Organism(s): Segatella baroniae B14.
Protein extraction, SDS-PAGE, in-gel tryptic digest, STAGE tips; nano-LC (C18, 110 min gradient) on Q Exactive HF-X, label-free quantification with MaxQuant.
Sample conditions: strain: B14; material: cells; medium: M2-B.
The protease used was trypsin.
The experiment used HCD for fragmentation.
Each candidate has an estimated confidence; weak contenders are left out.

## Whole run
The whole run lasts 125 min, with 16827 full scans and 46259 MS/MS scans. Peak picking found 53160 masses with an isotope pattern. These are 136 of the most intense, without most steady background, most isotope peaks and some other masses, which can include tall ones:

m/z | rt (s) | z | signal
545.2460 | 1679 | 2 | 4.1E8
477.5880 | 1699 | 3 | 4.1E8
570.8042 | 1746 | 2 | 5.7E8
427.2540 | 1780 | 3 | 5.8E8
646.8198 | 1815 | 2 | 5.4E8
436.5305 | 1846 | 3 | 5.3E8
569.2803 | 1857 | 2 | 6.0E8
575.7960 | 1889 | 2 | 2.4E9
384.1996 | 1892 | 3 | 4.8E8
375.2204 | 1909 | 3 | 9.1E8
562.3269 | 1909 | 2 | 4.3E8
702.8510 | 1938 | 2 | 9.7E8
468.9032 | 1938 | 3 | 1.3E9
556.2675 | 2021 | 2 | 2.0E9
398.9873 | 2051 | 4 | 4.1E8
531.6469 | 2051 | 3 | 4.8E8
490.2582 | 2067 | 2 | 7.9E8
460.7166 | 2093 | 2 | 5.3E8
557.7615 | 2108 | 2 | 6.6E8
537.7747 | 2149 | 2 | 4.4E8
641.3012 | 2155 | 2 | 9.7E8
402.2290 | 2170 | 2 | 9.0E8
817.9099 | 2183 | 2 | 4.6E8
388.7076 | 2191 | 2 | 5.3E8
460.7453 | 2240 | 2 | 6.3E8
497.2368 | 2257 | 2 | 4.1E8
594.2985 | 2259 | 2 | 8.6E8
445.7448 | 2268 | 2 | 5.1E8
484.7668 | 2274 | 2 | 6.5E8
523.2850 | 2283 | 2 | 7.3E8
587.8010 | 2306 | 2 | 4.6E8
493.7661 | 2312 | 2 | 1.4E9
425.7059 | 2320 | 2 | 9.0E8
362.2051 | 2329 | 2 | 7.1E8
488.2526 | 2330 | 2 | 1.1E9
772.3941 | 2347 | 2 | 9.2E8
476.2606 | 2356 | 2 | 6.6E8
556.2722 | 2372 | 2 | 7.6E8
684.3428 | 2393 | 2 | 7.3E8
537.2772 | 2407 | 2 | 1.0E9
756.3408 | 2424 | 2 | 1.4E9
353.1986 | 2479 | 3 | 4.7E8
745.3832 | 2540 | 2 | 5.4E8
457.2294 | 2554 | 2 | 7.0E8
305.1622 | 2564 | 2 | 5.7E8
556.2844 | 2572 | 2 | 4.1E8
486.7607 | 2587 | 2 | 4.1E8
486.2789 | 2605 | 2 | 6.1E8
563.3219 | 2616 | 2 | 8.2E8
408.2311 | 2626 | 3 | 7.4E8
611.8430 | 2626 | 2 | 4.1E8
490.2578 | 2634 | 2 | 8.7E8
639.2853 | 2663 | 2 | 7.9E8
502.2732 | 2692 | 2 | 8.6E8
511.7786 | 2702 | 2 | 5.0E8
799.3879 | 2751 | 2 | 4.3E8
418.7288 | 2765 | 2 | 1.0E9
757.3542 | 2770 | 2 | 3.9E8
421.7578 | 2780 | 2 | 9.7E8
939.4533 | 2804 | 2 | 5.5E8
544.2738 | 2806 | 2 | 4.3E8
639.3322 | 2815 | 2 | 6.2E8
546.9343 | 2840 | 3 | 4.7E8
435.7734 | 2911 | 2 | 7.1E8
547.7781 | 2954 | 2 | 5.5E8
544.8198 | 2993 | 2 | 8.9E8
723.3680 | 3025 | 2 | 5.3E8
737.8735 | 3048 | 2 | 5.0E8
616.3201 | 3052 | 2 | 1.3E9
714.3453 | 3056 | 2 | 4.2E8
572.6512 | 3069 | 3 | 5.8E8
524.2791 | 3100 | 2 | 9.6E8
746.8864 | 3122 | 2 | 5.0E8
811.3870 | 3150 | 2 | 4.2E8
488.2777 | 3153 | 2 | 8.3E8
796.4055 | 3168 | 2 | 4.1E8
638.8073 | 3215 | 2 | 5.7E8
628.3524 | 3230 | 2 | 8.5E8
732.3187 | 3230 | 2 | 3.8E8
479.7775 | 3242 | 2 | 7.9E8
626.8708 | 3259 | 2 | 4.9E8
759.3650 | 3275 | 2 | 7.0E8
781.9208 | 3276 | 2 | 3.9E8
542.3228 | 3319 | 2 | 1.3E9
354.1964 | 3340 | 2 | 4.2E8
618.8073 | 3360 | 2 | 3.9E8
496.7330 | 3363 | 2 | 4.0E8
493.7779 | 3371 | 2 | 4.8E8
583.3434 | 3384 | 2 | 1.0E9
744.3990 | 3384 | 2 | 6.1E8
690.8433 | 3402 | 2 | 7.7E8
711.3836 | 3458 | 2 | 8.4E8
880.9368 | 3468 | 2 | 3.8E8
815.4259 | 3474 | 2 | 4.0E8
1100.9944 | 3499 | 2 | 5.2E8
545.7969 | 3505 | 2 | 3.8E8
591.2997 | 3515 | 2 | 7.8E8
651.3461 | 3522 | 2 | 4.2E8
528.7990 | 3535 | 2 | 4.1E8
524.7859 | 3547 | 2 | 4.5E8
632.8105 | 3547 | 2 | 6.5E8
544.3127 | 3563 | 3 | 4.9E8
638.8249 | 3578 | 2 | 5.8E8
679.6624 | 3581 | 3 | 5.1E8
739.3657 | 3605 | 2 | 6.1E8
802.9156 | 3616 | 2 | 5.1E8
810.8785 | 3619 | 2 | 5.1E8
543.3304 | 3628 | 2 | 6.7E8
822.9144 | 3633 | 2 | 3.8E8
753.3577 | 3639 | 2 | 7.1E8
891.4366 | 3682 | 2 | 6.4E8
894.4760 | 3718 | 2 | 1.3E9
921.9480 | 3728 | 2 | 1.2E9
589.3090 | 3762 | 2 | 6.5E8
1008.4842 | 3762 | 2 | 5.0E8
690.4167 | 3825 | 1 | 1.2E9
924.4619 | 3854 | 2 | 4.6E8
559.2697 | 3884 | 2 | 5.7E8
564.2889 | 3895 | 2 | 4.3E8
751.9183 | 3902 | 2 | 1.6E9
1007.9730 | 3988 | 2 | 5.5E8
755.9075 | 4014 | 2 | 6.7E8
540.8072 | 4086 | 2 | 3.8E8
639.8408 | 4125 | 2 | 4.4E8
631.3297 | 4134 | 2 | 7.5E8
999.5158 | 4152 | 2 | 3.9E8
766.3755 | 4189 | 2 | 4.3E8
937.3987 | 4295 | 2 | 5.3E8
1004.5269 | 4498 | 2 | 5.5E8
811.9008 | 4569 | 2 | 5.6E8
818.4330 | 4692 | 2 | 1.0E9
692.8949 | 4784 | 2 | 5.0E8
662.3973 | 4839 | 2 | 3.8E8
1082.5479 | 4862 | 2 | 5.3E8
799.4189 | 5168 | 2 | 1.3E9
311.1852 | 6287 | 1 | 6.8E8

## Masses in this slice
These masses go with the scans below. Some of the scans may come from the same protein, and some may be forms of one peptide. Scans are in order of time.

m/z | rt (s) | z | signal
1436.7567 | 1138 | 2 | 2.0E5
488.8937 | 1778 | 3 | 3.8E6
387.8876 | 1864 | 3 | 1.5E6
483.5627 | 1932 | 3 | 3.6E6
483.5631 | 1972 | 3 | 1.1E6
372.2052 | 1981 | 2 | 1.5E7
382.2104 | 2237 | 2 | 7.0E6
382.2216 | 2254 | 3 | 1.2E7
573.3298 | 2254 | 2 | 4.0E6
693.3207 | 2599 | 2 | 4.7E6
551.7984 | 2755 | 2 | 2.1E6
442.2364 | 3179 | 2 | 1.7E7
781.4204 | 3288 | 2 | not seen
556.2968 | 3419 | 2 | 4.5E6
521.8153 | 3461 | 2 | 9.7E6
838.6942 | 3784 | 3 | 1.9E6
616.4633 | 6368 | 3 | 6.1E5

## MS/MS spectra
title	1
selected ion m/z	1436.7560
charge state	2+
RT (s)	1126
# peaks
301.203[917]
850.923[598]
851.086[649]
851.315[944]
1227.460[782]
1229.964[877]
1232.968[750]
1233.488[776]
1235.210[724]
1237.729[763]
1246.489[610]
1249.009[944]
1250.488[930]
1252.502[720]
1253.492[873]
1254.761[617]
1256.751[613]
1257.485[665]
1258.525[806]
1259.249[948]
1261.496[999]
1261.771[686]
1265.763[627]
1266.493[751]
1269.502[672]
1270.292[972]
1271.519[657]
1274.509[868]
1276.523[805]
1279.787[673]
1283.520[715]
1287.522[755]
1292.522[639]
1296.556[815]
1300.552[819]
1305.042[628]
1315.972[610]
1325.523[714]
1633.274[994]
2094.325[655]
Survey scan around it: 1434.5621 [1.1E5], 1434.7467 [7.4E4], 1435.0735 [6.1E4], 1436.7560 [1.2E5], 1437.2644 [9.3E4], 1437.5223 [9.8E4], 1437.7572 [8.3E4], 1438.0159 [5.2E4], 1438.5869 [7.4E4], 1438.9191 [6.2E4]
Top hit: unknown

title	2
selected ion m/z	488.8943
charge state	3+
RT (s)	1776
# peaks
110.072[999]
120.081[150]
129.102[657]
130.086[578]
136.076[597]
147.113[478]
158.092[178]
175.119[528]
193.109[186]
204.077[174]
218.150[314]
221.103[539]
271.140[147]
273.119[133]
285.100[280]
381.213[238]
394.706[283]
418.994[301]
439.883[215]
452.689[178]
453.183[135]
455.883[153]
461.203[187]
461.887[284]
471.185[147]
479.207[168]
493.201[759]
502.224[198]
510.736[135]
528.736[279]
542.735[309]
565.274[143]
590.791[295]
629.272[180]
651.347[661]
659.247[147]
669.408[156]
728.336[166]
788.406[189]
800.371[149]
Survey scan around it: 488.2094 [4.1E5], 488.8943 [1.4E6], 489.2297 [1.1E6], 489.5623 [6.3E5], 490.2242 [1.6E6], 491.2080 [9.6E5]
Top hit: M(+15.99)HGSFTHGNVYAK
How sure: 99%
From: D-alanyl-D-alanine carboxypeptidase/D-alanyl-D-alanine-endopeptidase (dacB, D8DYD1, Segatella baroniae)
Peak identities:
147.113,y1
218.150,y2
381.213,y3
651.347,y6
788.406,y7
394.706,y7^2+
590.791,y11^2+
439.883,y12^3+
285.100,b2
493.201,b9^2+
542.735,b10^2+
129.102,y1-18
130.086,y1-17
221.103,b2-64
271.140,GNV internal
110.072,imm. H
120.081,imm. F
136.076,imm. Y

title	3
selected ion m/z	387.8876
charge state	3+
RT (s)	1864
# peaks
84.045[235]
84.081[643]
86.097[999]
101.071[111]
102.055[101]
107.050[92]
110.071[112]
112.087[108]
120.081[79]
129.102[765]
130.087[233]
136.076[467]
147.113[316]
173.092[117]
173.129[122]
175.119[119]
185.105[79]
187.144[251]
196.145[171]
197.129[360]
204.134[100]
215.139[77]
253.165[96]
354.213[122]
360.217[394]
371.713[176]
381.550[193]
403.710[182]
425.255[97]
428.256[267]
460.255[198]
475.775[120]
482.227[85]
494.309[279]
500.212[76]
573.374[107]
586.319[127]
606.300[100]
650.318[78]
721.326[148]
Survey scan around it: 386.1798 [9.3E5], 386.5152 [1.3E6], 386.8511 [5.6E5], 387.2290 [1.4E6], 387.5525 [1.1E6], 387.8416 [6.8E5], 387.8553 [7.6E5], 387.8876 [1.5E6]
Top hit: QLLRPASTM(+15.99)K at M+1
How sure: 99%
From: D-alanyl-D-alanine carboxypeptidase/D-alanyl-D-alanine-endopeptidase (dacB, D8DYD1, Segatella baroniae)
Peak identities:
147.113,y1
482.227,y4
650.318,y6
403.710,y7^2+
460.255,y8^2+
129.102,y1-18
130.087,y1-17
586.319,y6-64
371.713,y7-64^2+
428.256,y8-64^2+
494.309,b4-17
425.255,b8-18^2+
101.071,a1
381.550,p-18^3+
84.045,imm. Q-17
84.081,imm. K-17
86.097,imm. L/I
112.087,imm. R-17

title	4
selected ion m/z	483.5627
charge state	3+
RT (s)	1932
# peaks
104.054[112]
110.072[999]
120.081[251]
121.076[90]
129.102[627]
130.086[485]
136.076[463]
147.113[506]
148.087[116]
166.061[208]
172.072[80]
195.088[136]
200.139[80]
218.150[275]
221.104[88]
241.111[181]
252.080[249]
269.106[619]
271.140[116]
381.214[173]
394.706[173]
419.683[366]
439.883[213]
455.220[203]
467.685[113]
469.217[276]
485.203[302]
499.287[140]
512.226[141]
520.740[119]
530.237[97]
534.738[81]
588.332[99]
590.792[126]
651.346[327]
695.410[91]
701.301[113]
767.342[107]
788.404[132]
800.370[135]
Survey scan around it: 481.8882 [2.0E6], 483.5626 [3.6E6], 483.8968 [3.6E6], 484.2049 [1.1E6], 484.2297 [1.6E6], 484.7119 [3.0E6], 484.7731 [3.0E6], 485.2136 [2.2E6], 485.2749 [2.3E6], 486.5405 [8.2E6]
Compared with scan 2, the neutral mass is about 15.99 Da lighter. The peaks in common include that scan's y1, y2, y3, y6, y7, y7^2+, y11^2+ and y12^3+. Moved by the same mass, divided by the ion's charge: that scan's b2 to 269.106, b9^2+ to 485.203, b10^2+ to 534.738.
Top hit: MHGSFTHGNVYAK
How sure: 99%
From: D-alanyl-D-alanine carboxypeptidase/D-alanyl-D-alanine-endopeptidase (dacB, D8DYD1, Segatella baroniae)
Peak identities:
147.113,y1
218.150,y2
381.214,y3
651.346,y6
788.404,y7
394.706,y7^2+
590.792,y11^2+
439.883,y12^3+
269.106,b2
485.203,b9^2+
534.738,b10^2+
129.102,y1-18
130.086,y1-17
200.139,y2-18
241.111,a2
172.072,GN internal
195.088,HG internal
271.140,GNV internal
104.054,imm. M
110.072,imm. H
120.081,imm. F
136.076,imm. Y

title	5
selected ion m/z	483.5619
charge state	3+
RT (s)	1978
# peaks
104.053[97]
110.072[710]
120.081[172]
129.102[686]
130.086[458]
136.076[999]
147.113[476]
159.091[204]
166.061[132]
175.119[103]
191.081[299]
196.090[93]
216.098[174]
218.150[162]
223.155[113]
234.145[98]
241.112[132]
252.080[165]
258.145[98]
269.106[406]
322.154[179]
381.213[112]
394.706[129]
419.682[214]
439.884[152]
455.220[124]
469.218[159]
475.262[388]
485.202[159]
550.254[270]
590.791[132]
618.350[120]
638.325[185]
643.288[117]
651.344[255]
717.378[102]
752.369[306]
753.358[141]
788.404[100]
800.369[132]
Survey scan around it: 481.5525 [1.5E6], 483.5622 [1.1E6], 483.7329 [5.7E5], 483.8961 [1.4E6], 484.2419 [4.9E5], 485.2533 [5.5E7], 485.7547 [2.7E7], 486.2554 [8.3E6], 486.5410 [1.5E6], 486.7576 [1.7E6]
The same precursor as scan 4. Recurring here: that scan's y1, y2, y3, y6, y7, y7^2+, y11^2+ and y12^3+.
Top hit: MHGSFTHGNVYAK
How sure: 99%
From: D-alanyl-D-alanine carboxypeptidase/D-alanyl-D-alanine-endopeptidase (dacB, D8DYD1, Segatella baroniae)
Peak identities:
147.113,y1
218.150,y2
381.213,y3
651.344,y6
788.404,y7
394.706,y7^2+
590.791,y11^2+
439.884,y12^3+
269.106,b2
485.202,b9^2+
129.102,y1-18
130.086,y1-17
241.112,a2
104.053,imm. M
110.072,imm. H
120.081,imm. F
136.076,imm. Y

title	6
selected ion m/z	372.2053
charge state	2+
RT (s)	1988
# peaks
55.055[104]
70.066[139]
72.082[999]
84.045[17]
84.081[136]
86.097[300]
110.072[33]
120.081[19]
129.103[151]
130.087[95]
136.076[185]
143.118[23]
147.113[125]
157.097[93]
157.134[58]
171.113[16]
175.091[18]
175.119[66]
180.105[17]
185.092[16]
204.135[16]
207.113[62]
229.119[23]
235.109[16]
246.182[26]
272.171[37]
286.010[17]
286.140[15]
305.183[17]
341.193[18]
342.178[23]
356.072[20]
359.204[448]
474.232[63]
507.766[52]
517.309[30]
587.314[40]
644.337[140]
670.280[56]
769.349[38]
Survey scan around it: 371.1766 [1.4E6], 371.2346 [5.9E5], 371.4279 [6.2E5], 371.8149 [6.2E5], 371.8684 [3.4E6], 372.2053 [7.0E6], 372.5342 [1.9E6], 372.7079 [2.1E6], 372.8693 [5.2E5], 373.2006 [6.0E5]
Top hit: VGLDPSR
How sure: 99%
From: D-alanyl-D-alanine carboxypeptidase/D-alanyl-D-alanine-endopeptidase (dacB, D8DYD1, Segatella baroniae)
Peak identities:
175.119,y1
359.204,y3
474.232,y4
587.314,y5
644.337,y6
157.097,b2
341.193,y3-18
342.178,y3-17
129.103,a2
143.118,GL-28 internal
171.113,GL internal
185.092,PS internal
229.119,LD internal
286.140,GLD internal
70.066,imm. P
72.082,imm. V
86.097,imm. L/I

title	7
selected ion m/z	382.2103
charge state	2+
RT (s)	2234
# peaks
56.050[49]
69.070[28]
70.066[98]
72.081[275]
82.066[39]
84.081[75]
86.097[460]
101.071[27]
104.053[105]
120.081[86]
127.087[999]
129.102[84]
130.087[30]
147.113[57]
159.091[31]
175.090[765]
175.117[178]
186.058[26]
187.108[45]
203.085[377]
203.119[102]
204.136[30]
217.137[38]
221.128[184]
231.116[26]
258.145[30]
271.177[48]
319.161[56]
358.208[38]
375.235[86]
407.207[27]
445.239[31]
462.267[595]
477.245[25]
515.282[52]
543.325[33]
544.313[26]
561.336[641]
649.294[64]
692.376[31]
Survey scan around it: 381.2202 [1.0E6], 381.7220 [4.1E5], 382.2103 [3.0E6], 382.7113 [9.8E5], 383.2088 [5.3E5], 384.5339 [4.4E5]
Top hit: AMVSSLR
How sure: 99%
From: D-alanyl-D-alanine carboxypeptidase/D-alanyl-D-alanine-endopeptidase (dacB, D8DYD1, Segatella baroniae)
Peak identities:
175.117,y1
375.235,y3
462.267,y4
561.336,y5
692.376,y6
203.085,b2
271.177,y2-17
358.208,y3-17
445.239,y4-17
543.325,y5-18
544.313,y5-17
175.090,a2
187.108,VS internal
203.119,MV-28 internal
231.116,MV internal
72.081,imm. V
86.097,imm. L/I
104.053,imm. M

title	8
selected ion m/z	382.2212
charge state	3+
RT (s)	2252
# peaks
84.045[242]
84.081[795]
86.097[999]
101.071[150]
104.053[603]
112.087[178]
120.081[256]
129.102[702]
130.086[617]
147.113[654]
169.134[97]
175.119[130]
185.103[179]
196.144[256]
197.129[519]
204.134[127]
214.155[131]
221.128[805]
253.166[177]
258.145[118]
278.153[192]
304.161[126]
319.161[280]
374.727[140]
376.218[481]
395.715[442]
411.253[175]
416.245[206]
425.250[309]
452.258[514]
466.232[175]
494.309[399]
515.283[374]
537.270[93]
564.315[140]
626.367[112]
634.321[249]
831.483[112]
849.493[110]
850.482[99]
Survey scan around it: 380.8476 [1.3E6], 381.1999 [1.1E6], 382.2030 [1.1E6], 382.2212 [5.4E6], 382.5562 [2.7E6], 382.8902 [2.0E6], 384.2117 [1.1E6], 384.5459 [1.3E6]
Top hit: QLLRPASTMK
How sure: 99%
From: D-alanyl-D-alanine carboxypeptidase/D-alanyl-D-alanine-endopeptidase (dacB, D8DYD1, Segatella baroniae)
Peak identities:
147.113,y1
278.153,y2
466.232,y4
537.270,y5
634.321,y6
395.715,y7^2+
452.258,y8^2+
129.102,y1-18
130.086,y1-17
494.309,b4-17
374.727,b7-18^2+
849.493,b8-18
850.482,b8-17
425.250,b8-18^2+
101.071,a1
214.155,a2
376.218,p-18^3+
84.045,imm. Q-17
84.081,imm. K-17
86.097,imm. L/I
104.053,imm. M
112.087,imm. R-17

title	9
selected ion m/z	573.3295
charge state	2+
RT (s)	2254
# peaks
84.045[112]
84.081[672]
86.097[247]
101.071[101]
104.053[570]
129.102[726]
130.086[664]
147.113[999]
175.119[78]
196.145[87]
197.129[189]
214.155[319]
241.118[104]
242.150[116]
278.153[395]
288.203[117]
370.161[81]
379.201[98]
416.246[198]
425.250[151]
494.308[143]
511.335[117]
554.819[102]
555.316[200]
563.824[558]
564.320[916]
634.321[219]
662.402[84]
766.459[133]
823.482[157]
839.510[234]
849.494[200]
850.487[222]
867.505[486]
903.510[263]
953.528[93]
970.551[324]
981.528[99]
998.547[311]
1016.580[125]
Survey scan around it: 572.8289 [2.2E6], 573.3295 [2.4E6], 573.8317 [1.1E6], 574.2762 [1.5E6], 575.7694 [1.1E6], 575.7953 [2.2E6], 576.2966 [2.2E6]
Top hit: QLLRPASTMK at M+1
How sure: 99%
From: D-alanyl-D-alanine carboxypeptidase/D-alanyl-D-alanine-endopeptidase (dacB, D8DYD1, Segatella baroniae)
Peak identities:
147.113,y1
278.153,y2
379.201,y3
634.321,y6
903.510,y8
242.150,b2
511.335,b4
766.459,b7
867.505,b8
998.547,b9
129.102,y1-18
130.086,y1-17
494.308,b4-17
662.402,b6-17
849.494,b8-18
425.250,b8-18^2+
101.071,a1
214.155,a2
839.510,a8
970.551,a9
563.824,p-18^2+
564.320,p-17^2+
84.045,imm. Q-17
84.081,imm. K-17
86.097,imm. L/I
104.053,imm. M

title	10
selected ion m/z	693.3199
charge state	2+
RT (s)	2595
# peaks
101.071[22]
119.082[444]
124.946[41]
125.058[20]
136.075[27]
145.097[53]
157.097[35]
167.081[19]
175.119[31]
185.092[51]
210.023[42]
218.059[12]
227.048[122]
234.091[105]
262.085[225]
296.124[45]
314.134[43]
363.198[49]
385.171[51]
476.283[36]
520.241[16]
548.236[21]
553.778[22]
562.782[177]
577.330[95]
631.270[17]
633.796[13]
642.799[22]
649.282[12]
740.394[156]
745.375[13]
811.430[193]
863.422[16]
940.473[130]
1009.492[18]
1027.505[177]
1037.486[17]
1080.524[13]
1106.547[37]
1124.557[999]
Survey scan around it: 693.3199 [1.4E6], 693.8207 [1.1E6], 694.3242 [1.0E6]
Top hit: TC(+57.02)PSEAYTISTR
How sure: 99%
From: D-alanyl-D-alanine carboxypeptidase/D-alanyl-D-alanine-endopeptidase (dacB, D8DYD1, Segatella baroniae)
Peak identities:
175.119,y1
363.198,y3
476.283,y4
577.330,y5
740.394,y6
811.430,y7
940.473,y8
1027.505,y9
1124.557,y10
562.782,y10^2+
642.799,y11^2+
262.085,b2
1009.492,y9-18
1106.547,y10-18
553.778,y10-18^2+
633.796,y11-18^2+
234.091,a2
157.097,PS-28 internal
167.081,PS-18 internal
185.092,PS internal
296.124,PSE-18 internal
314.134,PSE internal
385.171,PSEA internal
548.236,PSEAY internal
649.282,PSEAYT internal
136.075,imm. Y

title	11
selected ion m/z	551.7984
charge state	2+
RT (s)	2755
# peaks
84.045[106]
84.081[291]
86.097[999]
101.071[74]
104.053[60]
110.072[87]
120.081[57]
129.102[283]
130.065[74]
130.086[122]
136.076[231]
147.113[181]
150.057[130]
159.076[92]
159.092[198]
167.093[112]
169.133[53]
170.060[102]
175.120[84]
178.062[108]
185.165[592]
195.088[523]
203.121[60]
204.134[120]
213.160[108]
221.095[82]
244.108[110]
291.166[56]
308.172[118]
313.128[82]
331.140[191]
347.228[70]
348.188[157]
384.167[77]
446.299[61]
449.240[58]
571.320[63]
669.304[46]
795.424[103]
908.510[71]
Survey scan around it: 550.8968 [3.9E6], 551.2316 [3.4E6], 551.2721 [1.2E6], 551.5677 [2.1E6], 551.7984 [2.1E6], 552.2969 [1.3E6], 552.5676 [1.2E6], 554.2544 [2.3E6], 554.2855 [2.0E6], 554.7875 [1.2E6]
Top hit: GHIYADVSLK
How sure: 99%
From: D-alanyl-D-alanine carboxypeptidase/D-alanyl-D-alanine-endopeptidase (dacB, D8DYD1, Segatella baroniae)
Peak identities:
147.113,y1
347.228,y3
446.299,y4
795.424,y7
908.510,y8
195.088,b2
308.172,b3
129.102,y1-18
130.086,y1-17
167.093,a2
84.081,imm. K-17
86.097,imm. L/I
110.072,imm. H
136.076,imm. Y

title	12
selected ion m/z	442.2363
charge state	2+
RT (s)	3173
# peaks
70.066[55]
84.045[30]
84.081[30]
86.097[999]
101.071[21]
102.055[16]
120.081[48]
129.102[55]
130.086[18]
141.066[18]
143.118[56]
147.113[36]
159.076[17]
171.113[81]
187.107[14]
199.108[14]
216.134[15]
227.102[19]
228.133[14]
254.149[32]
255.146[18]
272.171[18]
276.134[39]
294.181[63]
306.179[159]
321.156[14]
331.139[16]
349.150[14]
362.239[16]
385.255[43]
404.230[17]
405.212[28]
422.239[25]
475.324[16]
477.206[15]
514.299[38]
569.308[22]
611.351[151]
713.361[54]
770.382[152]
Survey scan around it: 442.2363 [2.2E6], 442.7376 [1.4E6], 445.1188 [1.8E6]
Top hit: LGGSFQFK
How sure: 99%
From: D-alanyl-D-alanine carboxypeptidase/D-alanyl-D-alanine-endopeptidase (dacB, D8DYD1, Segatella baroniae)
Peak identities:
147.113,y1
294.181,y2
422.239,y3
569.308,y4
713.361,y6
770.382,y7
171.113,b2
228.133,b3
129.102,y1-18
130.086,y1-17
404.230,y3-18
405.212,y3-17
143.118,a2
276.134,FQ internal
349.150,GGSF internal
84.045,imm. Q-17
84.081,imm. K-17
86.097,imm. L/I
101.071,imm. Q
120.081,imm. F

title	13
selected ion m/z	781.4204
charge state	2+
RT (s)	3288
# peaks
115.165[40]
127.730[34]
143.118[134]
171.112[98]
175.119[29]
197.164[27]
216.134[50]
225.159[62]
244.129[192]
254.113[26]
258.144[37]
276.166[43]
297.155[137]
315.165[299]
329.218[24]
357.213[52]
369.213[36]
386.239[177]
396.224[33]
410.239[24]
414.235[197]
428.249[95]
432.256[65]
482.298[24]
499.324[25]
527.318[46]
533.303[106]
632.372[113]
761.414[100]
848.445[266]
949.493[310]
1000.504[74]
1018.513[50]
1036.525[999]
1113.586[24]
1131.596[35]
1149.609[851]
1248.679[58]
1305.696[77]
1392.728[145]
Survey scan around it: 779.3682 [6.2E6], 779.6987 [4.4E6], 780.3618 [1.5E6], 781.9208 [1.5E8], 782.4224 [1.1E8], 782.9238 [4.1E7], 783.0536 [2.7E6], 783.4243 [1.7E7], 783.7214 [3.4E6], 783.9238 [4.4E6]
Top hit: none found
Part of the spectrum fits: AVSGVISTSEVTGVTR, charge 2, m/z 781.92; its peaks: b2 171.112, y1 175.119, b3 258.144, y2 276.166, b4 315.165, b5 414.235, y4 432.256, b6 527.318, y5 533.303, y6 632.372, y7 761.414, y8 848.445, y9 949.493, y10 1036.525, b12 1131.596, y11 1149.609, y12 1248.679, y13 1305.696, y14 1392.728

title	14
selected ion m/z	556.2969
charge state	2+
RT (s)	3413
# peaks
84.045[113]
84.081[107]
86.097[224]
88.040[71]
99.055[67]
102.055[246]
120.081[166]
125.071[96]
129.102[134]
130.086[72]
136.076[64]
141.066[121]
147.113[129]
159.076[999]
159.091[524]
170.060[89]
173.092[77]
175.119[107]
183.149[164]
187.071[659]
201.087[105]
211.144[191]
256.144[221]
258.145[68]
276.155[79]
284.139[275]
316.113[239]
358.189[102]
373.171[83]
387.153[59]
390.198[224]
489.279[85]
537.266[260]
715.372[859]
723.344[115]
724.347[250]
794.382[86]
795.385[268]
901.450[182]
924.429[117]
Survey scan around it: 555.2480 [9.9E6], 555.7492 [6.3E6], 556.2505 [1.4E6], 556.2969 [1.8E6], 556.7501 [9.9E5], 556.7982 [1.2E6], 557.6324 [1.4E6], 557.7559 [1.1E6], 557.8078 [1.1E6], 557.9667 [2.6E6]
Top hit: LPWPESVQR
How sure: 99%
From: D-alanyl-D-alanine carboxypeptidase/D-alanyl-D-alanine-endopeptidase (dacB, D8DYD1, Segatella baroniae)
Peak identities:
175.119,y1
489.279,y4
715.372,y6
358.189,y6^2+
901.450,y7
211.144,b2
183.149,a2
84.045,imm. E-18
86.097,imm. L/I
102.055,imm. E
159.091,imm. W

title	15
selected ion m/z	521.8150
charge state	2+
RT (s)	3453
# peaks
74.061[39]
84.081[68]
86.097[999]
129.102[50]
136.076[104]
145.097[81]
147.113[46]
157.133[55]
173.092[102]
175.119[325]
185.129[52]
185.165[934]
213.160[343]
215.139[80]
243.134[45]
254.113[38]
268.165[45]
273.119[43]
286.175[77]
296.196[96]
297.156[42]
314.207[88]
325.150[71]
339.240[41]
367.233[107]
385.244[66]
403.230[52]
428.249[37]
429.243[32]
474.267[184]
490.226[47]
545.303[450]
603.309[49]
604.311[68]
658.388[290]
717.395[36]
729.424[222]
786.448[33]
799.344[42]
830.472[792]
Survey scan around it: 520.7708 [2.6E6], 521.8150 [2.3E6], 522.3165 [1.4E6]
Top hit: VITAIAAIDR
How sure: 99%
From: D-alanyl-D-alanine carboxypeptidase/D-alanyl-D-alanine-endopeptidase (dacB, D8DYD1, Segatella baroniae)
Peak identities:
175.119,y1
403.230,y3
474.267,y4
545.303,y5
658.388,y6
729.424,y7
830.472,y8
213.160,b2
314.207,b3
385.244,b4
273.119,y2-17
296.196,b3-18
367.233,b4-18
185.165,a2
145.097,TA-28 internal
157.133,AI-28 internal
173.092,TA internal
185.129,AI internal
215.139,IT internal
268.165,ITA-18 internal
286.175,ITA internal
74.061,imm. T
86.097,imm. L/I

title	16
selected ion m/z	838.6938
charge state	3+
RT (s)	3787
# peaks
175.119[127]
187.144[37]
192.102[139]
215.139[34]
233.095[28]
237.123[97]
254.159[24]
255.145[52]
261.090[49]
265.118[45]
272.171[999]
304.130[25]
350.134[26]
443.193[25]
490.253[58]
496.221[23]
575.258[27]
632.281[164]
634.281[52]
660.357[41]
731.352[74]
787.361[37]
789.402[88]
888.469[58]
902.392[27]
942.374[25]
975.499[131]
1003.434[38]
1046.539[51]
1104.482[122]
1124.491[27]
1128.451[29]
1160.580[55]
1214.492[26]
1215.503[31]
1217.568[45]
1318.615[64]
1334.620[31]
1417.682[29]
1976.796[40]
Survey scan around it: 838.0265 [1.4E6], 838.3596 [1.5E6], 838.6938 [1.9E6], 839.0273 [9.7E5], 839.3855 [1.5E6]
Top hit: YTGTIDNHCLNGDLYCVGGMDPR
How sure: 90%
From: D-alanyl-D-alanine carboxypeptidase/D-alanyl-D-alanine-endopeptidase (dacB, D8DYD1, Segatella baroniae)
Peak identities:
175.119,y1
272.171,y2
575.258,y5
632.281,y6
731.352,y7
265.118,b2
902.392,b8
254.159,y2-18
255.145,y2-17
304.130,b3-18
443.193,b8-17^2+
1215.503,b11-17
237.123,a2
187.144,TI-28 internal
215.139,TI internal

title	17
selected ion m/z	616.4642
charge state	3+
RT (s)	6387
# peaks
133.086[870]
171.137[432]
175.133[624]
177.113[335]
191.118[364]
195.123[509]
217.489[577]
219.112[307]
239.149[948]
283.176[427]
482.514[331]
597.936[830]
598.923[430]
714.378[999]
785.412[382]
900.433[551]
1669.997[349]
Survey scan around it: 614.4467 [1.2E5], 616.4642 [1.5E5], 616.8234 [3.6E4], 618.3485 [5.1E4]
Top hit: no peptide assigned

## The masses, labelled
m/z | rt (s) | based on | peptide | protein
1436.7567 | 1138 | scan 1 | unknown | -
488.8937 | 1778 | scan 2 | M(+15.99)HGSFTHGNVYAK | dacB
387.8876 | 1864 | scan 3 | QLLRPASTM(+15.99)K at M+1 | dacB
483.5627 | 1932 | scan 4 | MHGSFTHGNVYAK | dacB
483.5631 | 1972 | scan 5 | MHGSFTHGNVYAK | dacB
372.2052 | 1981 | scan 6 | VGLDPSR | dacB
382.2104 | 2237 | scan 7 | AMVSSLR | dacB
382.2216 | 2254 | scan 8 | QLLRPASTMK | dacB
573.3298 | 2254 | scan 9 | QLLRPASTMK at M+1 | dacB
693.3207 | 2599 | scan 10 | TC(+57.02)PSEAYTISTR | dacB
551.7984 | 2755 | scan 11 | GHIYADVSLK | dacB
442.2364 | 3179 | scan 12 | LGGSFQFK | dacB
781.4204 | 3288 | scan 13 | unknown | -
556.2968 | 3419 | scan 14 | LPWPESVQR | dacB
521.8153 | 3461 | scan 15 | VITAIAAIDR | dacB
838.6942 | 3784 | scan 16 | YTGTIDNHCLNGDLYCVGGMDPR | dacB
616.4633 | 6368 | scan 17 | unknown | -

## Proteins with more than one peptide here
- Scans 2, 3, 4, 5, 6, 7, 8, 9, 10, 11, 12, 14, 15 and 16: 10 peptides of D-alanyl-D-alanine carboxypeptidase/D-alanyl-D-alanine-endopeptidase (dacB, D8DYD1, Segatella baroniae). These scans cover residues 56-64, 100-127, 132-154, 162-168, 177-186, 239-250, 302-308 and 362-374 of its 426 residues.